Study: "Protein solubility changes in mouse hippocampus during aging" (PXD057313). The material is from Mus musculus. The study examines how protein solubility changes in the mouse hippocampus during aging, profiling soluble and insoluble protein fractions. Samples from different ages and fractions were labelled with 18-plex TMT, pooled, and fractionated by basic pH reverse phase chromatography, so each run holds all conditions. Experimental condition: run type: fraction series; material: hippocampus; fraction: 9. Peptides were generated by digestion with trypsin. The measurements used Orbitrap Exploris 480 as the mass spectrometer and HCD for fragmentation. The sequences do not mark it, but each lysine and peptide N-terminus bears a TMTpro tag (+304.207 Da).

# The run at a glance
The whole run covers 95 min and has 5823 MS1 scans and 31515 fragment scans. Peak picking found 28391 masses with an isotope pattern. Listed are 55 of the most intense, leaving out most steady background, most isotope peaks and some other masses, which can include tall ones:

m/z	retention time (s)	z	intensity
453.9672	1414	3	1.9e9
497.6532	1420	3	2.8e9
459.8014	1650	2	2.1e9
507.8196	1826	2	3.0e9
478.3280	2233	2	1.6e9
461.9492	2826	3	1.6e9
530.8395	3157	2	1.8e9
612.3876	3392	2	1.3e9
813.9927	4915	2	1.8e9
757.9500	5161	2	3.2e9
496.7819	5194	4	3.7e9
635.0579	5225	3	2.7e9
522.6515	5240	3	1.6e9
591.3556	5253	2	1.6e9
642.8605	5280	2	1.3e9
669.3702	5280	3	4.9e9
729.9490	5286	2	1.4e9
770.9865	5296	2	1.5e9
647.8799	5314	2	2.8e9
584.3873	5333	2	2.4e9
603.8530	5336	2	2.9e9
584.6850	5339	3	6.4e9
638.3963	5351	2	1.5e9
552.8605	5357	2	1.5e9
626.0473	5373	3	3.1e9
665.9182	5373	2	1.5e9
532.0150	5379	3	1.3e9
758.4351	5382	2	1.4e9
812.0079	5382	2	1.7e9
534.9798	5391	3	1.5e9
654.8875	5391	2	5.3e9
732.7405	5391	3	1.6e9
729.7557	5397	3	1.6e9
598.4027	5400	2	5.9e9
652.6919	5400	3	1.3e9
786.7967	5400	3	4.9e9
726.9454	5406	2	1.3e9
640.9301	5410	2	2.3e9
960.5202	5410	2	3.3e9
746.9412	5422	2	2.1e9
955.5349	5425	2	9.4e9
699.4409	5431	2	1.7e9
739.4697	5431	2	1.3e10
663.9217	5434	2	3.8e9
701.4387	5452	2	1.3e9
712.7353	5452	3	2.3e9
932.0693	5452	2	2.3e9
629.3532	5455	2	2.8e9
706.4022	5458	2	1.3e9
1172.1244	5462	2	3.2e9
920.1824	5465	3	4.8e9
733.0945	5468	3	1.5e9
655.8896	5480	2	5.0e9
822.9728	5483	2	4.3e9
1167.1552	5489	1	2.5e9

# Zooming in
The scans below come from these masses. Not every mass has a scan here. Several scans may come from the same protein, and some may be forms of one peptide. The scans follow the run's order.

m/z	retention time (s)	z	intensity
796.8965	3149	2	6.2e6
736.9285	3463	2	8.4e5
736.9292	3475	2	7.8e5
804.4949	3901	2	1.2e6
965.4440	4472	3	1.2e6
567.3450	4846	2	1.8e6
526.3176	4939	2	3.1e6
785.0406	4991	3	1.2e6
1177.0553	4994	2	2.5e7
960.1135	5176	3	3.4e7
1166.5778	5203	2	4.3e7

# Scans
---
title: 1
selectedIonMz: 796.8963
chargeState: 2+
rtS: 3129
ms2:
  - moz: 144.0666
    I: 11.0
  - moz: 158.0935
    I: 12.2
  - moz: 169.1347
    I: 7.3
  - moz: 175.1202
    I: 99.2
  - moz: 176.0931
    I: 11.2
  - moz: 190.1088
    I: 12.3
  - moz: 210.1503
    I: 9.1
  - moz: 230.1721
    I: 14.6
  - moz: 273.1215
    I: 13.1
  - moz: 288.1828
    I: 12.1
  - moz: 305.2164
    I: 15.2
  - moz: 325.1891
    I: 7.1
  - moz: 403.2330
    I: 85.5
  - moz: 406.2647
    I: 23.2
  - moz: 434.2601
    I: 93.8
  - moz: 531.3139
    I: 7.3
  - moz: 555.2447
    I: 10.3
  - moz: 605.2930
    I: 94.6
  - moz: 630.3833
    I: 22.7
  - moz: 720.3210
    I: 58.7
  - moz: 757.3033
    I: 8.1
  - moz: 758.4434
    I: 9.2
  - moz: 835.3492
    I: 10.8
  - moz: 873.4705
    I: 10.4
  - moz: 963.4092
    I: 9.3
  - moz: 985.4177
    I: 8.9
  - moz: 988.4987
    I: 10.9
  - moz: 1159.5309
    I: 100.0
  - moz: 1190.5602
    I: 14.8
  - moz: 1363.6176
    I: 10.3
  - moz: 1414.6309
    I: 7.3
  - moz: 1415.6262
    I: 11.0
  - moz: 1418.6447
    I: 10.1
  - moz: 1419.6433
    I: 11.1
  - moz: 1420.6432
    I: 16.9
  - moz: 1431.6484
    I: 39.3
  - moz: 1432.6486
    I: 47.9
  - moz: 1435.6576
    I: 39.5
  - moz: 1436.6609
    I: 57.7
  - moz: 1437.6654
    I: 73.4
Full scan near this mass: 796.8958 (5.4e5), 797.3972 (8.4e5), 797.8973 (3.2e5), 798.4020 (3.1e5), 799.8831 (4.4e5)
Marked peaks:
m/z 158.0935: y1-NH3+
m/z 175.1202: y1+
m/z 273.1215: y2-NH3+
m/z 305.2164: cleaved tag
m/z 325.1891: PVQ internal
m/z 403.2330: y3+
m/z 406.2647: a1+
m/z 434.2601: b1+
m/z 531.3139: b2+
m/z 555.2447: PVQDD internal
m/z 605.2930: y5+
m/z 630.3833: b3+
m/z 720.3210: y6+
m/z 758.4434: b4+
m/z 835.3492: y7+
m/z 873.4705: b5+
m/z 963.4092: y8+
m/z 988.4987: b6+
m/z 1159.5309: y10+
m/z 1190.5602: b8+
Assignment: EPVQDDSDLDR, secure
Protein: Cytoplasmic dynein 1 intermediate chain 1 (Dync1i1, O88485)

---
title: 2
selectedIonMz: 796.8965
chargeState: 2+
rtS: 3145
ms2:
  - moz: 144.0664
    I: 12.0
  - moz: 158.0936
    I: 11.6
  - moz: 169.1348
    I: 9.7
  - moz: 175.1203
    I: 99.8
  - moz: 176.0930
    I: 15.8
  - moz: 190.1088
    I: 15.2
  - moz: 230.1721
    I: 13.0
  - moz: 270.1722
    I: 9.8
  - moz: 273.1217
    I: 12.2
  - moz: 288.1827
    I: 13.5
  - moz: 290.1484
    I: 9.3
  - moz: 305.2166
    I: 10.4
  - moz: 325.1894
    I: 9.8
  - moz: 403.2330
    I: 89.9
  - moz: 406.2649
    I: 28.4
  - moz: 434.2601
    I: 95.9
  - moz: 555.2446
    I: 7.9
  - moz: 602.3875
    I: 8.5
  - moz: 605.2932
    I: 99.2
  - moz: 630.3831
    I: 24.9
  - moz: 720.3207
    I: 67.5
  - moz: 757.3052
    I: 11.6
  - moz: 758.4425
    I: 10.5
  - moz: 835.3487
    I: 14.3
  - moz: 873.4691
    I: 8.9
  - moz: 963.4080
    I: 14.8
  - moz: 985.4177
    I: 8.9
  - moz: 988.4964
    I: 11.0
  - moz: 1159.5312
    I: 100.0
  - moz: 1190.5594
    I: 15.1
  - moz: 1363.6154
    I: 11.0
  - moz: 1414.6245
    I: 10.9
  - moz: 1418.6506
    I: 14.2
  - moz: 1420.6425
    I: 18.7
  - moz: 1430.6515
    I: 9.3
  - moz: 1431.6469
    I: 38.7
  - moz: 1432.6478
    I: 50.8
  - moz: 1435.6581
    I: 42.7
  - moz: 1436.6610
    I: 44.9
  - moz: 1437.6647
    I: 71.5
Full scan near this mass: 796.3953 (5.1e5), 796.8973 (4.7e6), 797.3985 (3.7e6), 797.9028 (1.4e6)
The same precursor as scan 1 and at about the same time. The peaks in common include that scan's b8+, y1+, y3+, y5+, y6+, y7+, y8+ and y10+.
Marked peaks:
m/z 158.0936: y1-NH3+
m/z 175.1203: y1+
m/z 273.1217: y2-NH3+
m/z 290.1484: y2+
m/z 305.2166: cleaved tag
m/z 325.1894: PVQ internal
m/z 403.2330: y3+
m/z 406.2649: a1+
m/z 434.2601: b1+
m/z 555.2446: PVQDD internal
m/z 602.3875: a3+
m/z 605.2932: y5+
m/z 630.3831: b3+
m/z 720.3207: y6+
m/z 758.4425: b4+
m/z 835.3487: y7+
m/z 873.4691: b5+
m/z 963.4080: y8+
m/z 988.4964: b6+
m/z 1159.5312: y10+
m/z 1190.5594: b8+
Assignment: EPVQDDSDLDR, secure
Protein: Cytoplasmic dynein 1 intermediate chain 1 (Dync1i1, O88485)

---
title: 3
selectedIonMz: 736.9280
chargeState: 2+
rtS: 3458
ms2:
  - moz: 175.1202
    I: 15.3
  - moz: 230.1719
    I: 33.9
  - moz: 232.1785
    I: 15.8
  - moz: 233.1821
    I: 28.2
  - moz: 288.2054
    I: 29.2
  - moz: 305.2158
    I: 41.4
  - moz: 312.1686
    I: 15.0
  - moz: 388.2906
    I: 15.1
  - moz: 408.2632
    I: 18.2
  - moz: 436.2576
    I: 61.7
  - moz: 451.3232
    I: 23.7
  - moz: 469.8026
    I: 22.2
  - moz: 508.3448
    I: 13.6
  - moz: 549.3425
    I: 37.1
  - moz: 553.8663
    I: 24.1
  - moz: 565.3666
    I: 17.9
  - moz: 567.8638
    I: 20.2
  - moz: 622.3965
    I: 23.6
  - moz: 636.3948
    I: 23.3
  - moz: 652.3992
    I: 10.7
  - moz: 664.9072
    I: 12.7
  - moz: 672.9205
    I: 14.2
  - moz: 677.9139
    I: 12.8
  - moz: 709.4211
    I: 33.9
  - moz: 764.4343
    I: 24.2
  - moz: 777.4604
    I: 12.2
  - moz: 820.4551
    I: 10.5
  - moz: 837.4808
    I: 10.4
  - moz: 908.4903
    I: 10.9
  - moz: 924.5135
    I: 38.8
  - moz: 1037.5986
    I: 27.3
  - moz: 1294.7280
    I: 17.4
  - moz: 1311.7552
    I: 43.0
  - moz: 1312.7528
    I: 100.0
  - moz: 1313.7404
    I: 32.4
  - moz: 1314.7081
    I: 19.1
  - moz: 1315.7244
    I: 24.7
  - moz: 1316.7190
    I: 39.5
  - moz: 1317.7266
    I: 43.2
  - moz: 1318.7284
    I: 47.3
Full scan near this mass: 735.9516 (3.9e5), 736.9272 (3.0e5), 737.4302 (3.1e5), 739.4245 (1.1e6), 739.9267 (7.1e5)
Marked peaks:
m/z 305.2158: cleaved tag
m/z 408.2632: a1+
m/z 436.2576: b1+
m/z 451.3232: y1+
m/z 508.3448: y2+
m/z 549.3425: b2+
m/z 565.3666: y3+
m/z 652.3992: y4+
m/z 709.4211: y5+
m/z 764.4343: b4+
m/z 820.4551: y6-NH3+
m/z 837.4808: y6+
m/z 908.4903: b6+
m/z 924.5135: y7+
m/z 1037.5986: y8+
Assignment: MISQGSGGK, secure
Protein: CCR4-NOT transcription complex subunit 10 (Cnot10, Q8BH15)

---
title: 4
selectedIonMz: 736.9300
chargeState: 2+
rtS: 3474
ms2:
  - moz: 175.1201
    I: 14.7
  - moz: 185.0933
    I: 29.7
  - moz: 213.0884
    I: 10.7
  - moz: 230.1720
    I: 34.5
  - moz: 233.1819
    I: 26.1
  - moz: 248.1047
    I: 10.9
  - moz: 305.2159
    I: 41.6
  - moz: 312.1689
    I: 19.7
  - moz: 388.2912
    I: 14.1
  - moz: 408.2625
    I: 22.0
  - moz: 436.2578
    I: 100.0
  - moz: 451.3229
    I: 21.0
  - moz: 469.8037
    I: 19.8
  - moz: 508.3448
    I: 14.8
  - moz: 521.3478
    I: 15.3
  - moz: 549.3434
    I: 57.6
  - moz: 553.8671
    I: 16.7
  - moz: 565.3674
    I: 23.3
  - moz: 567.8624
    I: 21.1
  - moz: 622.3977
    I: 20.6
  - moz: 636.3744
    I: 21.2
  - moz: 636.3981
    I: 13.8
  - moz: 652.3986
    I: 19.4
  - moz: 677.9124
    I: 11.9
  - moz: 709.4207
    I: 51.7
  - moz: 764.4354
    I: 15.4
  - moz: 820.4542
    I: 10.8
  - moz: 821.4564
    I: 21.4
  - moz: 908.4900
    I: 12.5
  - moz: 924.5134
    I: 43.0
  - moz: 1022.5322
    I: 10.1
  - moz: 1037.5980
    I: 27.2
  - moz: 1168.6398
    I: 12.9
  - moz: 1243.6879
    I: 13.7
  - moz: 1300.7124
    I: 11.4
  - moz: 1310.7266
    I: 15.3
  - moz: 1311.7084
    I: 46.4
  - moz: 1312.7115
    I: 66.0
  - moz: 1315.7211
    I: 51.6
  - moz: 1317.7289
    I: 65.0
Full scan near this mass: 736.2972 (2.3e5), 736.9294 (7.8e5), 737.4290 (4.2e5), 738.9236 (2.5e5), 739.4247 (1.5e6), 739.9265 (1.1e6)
The same precursor as scan 3 and at about the same time. The peaks in common include that scan's b6+, y1+, y2+, y3+, y4+, y5+, y7+ and y8+.
Marked peaks:
m/z 305.2159: cleaved tag
m/z 408.2625: a1+
m/z 436.2578: b1+
m/z 451.3229: y1+
m/z 508.3448: y2+
m/z 521.3478: a2+
m/z 549.3434: b2+
m/z 565.3674: y3+
m/z 636.3744: b3+
m/z 652.3986: y4+
m/z 709.4207: y5+
m/z 764.4354: b4+
m/z 820.4542: y6-NH3+
m/z 821.4564: b5+
m/z 908.4900: b6+
m/z 924.5134: y7+
m/z 1022.5322: b8+
m/z 1037.5980: y8+
Assignment: MISQGSGGK, secure
Protein: CCR4-NOT transcription complex subunit 10 (Cnot10, Q8BH15)

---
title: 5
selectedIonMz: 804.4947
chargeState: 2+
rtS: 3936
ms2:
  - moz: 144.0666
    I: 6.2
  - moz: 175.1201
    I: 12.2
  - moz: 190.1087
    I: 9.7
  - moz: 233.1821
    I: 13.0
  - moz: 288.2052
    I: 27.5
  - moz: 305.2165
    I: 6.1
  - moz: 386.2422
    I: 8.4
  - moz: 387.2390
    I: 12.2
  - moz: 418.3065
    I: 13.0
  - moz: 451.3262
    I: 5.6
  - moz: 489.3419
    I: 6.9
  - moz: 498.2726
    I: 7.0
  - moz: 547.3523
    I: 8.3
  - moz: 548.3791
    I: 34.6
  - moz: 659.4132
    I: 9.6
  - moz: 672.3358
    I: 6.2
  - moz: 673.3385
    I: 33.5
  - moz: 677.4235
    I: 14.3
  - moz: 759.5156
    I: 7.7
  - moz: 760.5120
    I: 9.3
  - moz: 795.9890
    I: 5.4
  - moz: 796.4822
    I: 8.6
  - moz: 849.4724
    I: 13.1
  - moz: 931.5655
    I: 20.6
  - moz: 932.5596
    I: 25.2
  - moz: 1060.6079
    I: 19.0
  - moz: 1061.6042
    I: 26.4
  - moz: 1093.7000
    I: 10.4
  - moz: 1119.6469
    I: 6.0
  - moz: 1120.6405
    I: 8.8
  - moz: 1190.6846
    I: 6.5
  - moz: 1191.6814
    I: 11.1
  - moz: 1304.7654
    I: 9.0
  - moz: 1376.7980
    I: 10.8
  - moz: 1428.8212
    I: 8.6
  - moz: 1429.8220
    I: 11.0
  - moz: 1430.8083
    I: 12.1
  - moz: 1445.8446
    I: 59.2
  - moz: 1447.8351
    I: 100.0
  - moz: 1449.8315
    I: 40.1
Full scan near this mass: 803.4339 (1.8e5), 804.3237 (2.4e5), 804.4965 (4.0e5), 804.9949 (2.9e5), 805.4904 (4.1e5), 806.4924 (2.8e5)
Marked peaks:
m/z 305.2165: cleaved tag
m/z 418.3065: b1+
m/z 451.3262: y1+
m/z 548.3791: y2+
m/z 659.4132: y3-H2O+
m/z 677.4235: y3+
m/z 931.5655: b5+
m/z 1060.6079: b6+
m/z 1190.6846: y7+
Assignment: LIERDEPK, probable
Protein: Sciellin (Scel, Q9EQG3)

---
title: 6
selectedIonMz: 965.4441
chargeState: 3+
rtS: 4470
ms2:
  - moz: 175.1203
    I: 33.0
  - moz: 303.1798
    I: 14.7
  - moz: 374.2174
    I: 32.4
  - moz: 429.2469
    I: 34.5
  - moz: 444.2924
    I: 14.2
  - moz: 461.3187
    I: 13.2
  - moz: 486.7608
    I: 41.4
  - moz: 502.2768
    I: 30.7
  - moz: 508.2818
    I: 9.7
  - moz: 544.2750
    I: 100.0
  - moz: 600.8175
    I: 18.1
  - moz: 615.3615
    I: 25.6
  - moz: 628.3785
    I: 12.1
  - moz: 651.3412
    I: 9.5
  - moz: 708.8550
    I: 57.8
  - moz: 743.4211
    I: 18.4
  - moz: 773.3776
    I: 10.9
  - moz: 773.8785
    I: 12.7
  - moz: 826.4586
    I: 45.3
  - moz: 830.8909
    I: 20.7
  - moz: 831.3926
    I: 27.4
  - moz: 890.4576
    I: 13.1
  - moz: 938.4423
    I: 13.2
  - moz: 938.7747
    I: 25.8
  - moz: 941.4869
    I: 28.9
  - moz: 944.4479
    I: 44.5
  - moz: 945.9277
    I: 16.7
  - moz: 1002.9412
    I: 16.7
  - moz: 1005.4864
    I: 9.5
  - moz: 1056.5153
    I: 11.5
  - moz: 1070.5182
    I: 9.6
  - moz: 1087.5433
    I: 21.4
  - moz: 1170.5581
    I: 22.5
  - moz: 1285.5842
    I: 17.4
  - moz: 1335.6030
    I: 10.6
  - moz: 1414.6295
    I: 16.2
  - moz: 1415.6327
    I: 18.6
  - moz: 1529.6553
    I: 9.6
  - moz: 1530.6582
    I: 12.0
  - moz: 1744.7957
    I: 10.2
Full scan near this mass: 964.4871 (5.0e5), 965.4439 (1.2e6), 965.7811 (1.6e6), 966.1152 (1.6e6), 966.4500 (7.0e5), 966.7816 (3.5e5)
Marked peaks:
m/z 175.1203: y1+
m/z 303.1798: y2+
m/z 374.2174: y3+
m/z 429.2469: b5++
m/z 461.3187: b1+
m/z 486.7608: b6++
m/z 502.2768: y4+
m/z 544.2750: b7++
m/z 600.8175: b8++
m/z 615.3615: y5+
m/z 628.3785: b3-NH3+
m/z 651.3412: b9++
m/z 708.8550: b10++
m/z 743.4211: y6+
m/z 773.3776: b11++
m/z 773.8785: b11++ 13C
m/z 826.4586: y7-CH4SO+
m/z 830.8909: b12++
m/z 831.3926: b12++ 13C
m/z 890.4576: y7+
m/z 941.4869: y8-CH4SO+
m/z 1002.9412: b15++
m/z 1005.4864: y8+
m/z 1056.5153: y9-CH4SO+
m/z 1070.5182: b7-NH3+
m/z 1087.5433: b7+
m/z 1170.5581: y10-CH4SO+
m/z 1285.5842: y11-CH4SO+
m/z 1414.6295: y12-CH4SO+
m/z 1415.6327: y12-CH4SO+ 13C
m/z 1529.6553: y13-CH4SO+
m/z 1530.6582: y13-CH4SO+ 13C
Assignment: RPSPDDDLTDEDNDDM[+15.9949]QLQAQR, secure
Protein: E3 ubiquitin-protein ligase NEDD4 (Nedd4, P46935)

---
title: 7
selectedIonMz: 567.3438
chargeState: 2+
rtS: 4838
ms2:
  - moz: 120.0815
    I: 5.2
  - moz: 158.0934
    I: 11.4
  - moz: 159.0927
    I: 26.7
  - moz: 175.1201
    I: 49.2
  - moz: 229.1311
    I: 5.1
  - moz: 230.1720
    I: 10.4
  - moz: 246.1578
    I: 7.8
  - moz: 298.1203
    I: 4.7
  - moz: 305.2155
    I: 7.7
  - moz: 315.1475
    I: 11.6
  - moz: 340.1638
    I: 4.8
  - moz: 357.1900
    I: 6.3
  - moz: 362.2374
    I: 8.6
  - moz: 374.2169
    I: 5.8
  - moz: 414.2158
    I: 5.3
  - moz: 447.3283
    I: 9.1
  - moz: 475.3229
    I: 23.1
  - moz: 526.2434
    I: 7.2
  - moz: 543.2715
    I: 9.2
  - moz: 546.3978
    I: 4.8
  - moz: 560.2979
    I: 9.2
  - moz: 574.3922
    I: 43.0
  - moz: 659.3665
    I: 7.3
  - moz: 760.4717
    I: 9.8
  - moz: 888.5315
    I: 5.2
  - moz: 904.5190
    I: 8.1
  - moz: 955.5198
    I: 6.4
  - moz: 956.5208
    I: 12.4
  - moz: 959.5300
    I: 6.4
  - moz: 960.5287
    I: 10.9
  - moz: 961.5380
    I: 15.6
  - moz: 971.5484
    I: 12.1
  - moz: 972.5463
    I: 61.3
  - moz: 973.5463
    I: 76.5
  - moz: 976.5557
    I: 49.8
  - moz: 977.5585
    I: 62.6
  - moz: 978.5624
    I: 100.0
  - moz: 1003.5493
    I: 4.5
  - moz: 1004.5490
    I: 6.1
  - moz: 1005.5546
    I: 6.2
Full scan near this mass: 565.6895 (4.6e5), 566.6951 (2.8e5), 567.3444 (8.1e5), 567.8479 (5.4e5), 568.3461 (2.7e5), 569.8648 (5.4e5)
Marked peaks:
m/z 158.0934: y1-NH3+
m/z 159.0927: imm(W)
m/z 175.1201: y1+
m/z 229.1311: y2-NH3+
m/z 246.1578: y2+
m/z 305.2155: cleaved tag
m/z 357.1900: y3-NH3+
m/z 362.2374: b1+
m/z 374.2169: y3+
m/z 414.2158: VWQ internal
m/z 447.3283: a2+
m/z 475.3229: b2+
m/z 543.2715: y4-NH3+
m/z 546.3978: a3+
m/z 560.2979: y4+
m/z 574.3922: b3+
m/z 659.3665: y5+
m/z 760.4717: b4+
m/z 888.5315: b5+
Assignment: GIVWQAR, secure
Protein: Protein SERAC1 (Serac1, Q3U213)

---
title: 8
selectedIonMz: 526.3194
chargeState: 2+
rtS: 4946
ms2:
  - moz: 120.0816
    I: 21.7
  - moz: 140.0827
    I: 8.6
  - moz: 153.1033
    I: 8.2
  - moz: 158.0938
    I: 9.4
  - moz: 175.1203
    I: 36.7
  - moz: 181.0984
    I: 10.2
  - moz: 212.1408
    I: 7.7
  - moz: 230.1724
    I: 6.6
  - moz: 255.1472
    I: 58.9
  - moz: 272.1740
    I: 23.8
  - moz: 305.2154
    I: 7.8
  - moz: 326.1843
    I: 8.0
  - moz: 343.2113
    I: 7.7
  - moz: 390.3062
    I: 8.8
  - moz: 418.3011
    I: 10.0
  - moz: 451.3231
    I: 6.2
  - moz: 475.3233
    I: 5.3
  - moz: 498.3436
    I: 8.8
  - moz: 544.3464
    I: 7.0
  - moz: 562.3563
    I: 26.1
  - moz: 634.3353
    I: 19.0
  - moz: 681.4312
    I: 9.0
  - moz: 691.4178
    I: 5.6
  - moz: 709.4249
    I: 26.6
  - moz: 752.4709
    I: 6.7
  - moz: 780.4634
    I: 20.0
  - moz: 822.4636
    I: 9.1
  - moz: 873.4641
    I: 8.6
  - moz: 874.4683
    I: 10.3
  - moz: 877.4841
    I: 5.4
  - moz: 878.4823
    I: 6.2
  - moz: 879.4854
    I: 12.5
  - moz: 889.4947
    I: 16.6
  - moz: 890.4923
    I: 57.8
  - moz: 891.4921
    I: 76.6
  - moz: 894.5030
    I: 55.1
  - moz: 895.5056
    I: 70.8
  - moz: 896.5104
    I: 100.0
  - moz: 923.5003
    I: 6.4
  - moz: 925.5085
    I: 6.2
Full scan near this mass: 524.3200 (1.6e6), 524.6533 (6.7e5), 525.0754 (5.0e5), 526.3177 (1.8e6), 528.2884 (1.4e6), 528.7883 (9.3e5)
Marked peaks:
m/z 120.0816: imm(F)
m/z 158.0938: y1-NH3+
m/z 175.1203: y1+
m/z 255.1472: y2-NH3+
m/z 272.1740: y2+
m/z 305.2154: cleaved tag
m/z 326.1843: y3-NH3+
m/z 343.2113: y3+
m/z 390.3062: a1+
m/z 418.3011: b1+
m/z 475.3233: b2+
m/z 544.3464: b3-H2O+
m/z 562.3563: b3+
m/z 634.3353: y6+
m/z 681.4312: a4+
m/z 691.4178: b4-H2O+
m/z 709.4249: b4+
m/z 752.4709: a5+
m/z 780.4634: b5+
Assignment: IGSFAPR, secure
Protein: Protein SERAC1 (Serac1, Q3U213)

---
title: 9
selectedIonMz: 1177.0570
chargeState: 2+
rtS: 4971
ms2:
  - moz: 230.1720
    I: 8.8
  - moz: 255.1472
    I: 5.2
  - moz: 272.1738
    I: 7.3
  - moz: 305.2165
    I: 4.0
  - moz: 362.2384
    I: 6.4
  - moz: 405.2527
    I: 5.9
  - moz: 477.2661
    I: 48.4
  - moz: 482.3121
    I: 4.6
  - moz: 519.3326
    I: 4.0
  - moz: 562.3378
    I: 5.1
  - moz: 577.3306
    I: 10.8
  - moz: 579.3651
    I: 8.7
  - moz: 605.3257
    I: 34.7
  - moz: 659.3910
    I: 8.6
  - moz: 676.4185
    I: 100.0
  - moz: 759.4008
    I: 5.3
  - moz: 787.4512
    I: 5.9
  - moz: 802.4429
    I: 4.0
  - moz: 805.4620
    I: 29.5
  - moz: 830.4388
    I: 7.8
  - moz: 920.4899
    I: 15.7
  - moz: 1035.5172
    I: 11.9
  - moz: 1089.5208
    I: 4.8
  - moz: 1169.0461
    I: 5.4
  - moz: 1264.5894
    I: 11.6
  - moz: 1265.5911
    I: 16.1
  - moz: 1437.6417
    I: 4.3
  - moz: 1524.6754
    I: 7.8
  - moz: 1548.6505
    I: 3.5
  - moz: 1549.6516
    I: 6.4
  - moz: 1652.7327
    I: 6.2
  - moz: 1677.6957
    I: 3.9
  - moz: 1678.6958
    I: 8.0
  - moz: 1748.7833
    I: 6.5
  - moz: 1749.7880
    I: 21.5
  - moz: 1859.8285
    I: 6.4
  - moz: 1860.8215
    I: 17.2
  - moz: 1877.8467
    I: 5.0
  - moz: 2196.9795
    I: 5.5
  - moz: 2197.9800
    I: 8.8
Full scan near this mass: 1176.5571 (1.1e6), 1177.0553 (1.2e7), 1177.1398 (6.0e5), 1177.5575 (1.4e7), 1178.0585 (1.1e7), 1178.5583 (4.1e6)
Marked peaks:
m/z 255.1472: y2-NH3+
m/z 272.1738: y2+
m/z 305.2165: cleaved tag
m/z 362.2384: b1+
m/z 405.2527: PPPL internal
m/z 477.2661: b2+
m/z 482.3121: y4+
m/z 562.3378: y5-NH3+
m/z 577.3306: a3+
m/z 579.3651: y5+
m/z 605.3257: b3+
m/z 659.3910: y6-NH3+
m/z 676.4185: y6+
m/z 759.4008: b5+
m/z 787.4512: y7-H2O+
m/z 802.4429: a6+
m/z 805.4620: y7+
m/z 830.4388: b6+
m/z 920.4899: y8+
m/z 1035.5172: y9+
m/z 1089.5208: b9+
m/z 1264.5894: y11+
m/z 1265.5911: y11+ 13C
m/z 1548.6505: b13+
m/z 1549.6516: b13+ 13C
m/z 1677.6957: b14+
m/z 1748.7833: y17+
m/z 1859.8285: y18-NH3+
Assignment: GDQPGASGDNDDDEPPPLPR, secure
Protein: Membrane-associated progesterone receptor component 1 (Pgrmc1, O55022)

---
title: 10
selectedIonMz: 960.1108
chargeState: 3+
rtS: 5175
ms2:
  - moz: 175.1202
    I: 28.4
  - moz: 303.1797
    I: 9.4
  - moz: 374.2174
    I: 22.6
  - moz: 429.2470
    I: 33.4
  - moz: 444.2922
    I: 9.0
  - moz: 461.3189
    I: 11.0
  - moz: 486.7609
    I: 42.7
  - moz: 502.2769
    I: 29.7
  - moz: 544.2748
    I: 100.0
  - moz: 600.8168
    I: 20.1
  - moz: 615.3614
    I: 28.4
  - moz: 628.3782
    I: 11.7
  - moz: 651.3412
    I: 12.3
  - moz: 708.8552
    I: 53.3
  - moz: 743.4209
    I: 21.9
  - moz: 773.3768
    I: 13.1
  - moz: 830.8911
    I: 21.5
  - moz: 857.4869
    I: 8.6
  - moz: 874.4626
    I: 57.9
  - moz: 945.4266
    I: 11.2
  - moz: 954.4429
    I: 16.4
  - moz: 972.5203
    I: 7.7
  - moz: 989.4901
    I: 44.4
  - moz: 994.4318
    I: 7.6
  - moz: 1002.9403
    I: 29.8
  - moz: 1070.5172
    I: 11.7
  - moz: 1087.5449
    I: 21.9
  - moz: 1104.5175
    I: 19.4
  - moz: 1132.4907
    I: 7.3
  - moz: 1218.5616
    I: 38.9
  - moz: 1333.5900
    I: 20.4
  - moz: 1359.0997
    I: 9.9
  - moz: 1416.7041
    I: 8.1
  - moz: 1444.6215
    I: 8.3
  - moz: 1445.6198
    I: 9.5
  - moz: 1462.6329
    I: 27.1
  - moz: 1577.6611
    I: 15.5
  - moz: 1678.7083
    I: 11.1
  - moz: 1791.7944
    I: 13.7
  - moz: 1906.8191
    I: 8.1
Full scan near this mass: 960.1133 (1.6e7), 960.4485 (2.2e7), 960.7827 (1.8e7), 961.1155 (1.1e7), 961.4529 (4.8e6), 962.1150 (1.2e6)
Compared with scan 6, this peptide measures about 16.00 Da lighter. The peaks in common include that scan's b12++, b15++, y1+, y2+, y3+, y4+, y5+ and y6+. Moved by the same mass: scan 6's y7+ to 874.4626, y8+ to 989.4901.
Marked peaks:
m/z 175.1202: y1+
m/z 303.1797: y2+
m/z 374.2174: y3+
m/z 429.2470: b5++
m/z 461.3189: b1+
m/z 486.7609: b6++
m/z 502.2769: y4+
m/z 544.2748: b7++
m/z 600.8168: b8++
m/z 615.3614: y5+
m/z 628.3782: b3-NH3+
m/z 651.3412: b9++
m/z 708.8552: b10++
m/z 743.4209: y6+
m/z 773.3768: b11++
m/z 830.8911: b12++
m/z 857.4869: b5+
m/z 874.4626: y7+
m/z 945.4266: b14++
m/z 954.4429: prec-NH3+++
m/z 972.5203: b6+
m/z 989.4901: y8+
m/z 994.4318: b15-NH3++
m/z 1002.9403: b15++
m/z 1070.5172: b7-NH3+
m/z 1087.5449: b7+
m/z 1104.5175: y9+
m/z 1132.4907: b17++
m/z 1218.5616: y10+
m/z 1333.5900: y11+
m/z 1416.7041: b10+
m/z 1444.6215: y12-H2O+
m/z 1445.6198: y12-H2O+ 13C
m/z 1462.6329: y12+
m/z 1577.6611: y13+
m/z 1678.7083: y14+
m/z 1791.7944: y15+
m/z 1906.8191: y16+
Assignment: RPSPDDDLTDEDNDDMQLQAQR, secure
Protein: E3 ubiquitin-protein ligase NEDD4 (Nedd4, P46935)

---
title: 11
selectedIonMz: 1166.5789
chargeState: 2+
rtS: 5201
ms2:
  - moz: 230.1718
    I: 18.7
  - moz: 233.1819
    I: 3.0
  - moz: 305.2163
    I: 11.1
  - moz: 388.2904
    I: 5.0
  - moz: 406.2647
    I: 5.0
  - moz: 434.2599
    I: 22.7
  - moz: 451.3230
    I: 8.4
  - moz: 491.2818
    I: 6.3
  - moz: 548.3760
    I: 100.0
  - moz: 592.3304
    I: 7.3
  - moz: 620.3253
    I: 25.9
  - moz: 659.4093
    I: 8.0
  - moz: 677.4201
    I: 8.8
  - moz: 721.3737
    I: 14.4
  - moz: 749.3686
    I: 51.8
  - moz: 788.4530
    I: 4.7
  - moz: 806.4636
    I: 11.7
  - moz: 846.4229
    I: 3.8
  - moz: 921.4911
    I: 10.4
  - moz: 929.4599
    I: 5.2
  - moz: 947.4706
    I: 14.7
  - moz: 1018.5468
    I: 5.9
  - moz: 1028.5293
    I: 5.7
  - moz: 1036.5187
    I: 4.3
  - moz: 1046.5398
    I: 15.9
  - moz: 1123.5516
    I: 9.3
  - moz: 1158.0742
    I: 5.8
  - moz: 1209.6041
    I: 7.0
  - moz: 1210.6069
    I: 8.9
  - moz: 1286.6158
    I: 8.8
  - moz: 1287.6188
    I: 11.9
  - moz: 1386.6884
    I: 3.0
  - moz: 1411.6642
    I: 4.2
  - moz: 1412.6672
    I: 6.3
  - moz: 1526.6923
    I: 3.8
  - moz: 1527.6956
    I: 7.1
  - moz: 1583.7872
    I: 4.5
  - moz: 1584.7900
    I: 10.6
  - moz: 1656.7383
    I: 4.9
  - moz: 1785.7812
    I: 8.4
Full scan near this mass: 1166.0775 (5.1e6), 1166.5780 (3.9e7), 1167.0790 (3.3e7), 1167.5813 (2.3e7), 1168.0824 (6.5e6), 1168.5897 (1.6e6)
Marked peaks:
m/z 305.2163: cleaved tag
m/z 406.2647: a1+
m/z 434.2599: b1+
m/z 451.3230: y1+
m/z 491.2818: b2+
m/z 548.3760: y2+
m/z 592.3304: a3+
m/z 620.3253: b3+
m/z 659.4093: y3-H2O+
m/z 677.4201: y3+
m/z 721.3737: a4+
m/z 749.3686: b4+
m/z 788.4530: y4-H2O+
m/z 806.4636: y4+
m/z 846.4229: b5+
m/z 921.4911: y5+
m/z 929.4599: b6-H2O+
m/z 947.4706: b6+
m/z 1018.5468: a7+
m/z 1028.5293: b7-H2O+
m/z 1036.5187: y6+
m/z 1046.5398: b7+
m/z 1123.5516: y7+
m/z 1158.0742: prec-NH3++
m/z 1209.6041: b8+
m/z 1210.6069: b8+ 13C
m/z 1286.6158: y8+
m/z 1287.6188: y8+ 13C
m/z 1411.6642: b10+
m/z 1412.6672: b10+ 13C
m/z 1526.6923: b11+
m/z 1583.7872: y11+
Assignment: EGEEPTVYSDDEEPK, secure
Protein: Membrane-associated progesterone receptor component 1 (Pgrmc1, O55022)

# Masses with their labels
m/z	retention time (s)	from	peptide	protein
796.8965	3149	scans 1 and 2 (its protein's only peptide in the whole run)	EPVQDDSDLDR	Dync1i1 (rests on one peptide)
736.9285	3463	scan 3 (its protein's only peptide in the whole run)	MISQGSGGK	Cnot10 (rests on one peptide)
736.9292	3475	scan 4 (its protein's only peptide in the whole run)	MISQGSGGK	Cnot10 (rests on one peptide)
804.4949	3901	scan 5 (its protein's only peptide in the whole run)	LIERDEPK	Scel (rests on one peptide)
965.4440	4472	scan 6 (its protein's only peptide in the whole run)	RPSPDDDLTDEDNDDM[+15.9949]QLQAQR	Nedd4 (rests on one peptide)
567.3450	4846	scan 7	GIVWQAR	Serac1
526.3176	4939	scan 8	IGSFAPR	Serac1
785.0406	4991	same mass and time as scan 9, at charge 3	GDQPGASGDNDDDEPPPLPR	Pgrmc1
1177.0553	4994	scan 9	GDQPGASGDNDDDEPPPLPR	Pgrmc1
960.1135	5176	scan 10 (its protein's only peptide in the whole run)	RPSPDDDLTDEDNDDMQLQAQR	Nedd4 (rests on one peptide)
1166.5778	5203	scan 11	EGEEPTVYSDDEEPK	Pgrmc1

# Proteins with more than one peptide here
- Scans 7 and 8: 2 peptides of Protein SERAC1 (Serac1, Q3U213). These scans cover residues 14-20 and 89-95 of its 654 residues.
- Scans 9 and 11: 2 peptides of Membrane-associated progesterone receptor component 1 (Pgrmc1, O55022). These scans cover residues 48-67 and 173-187 of its 195 residues.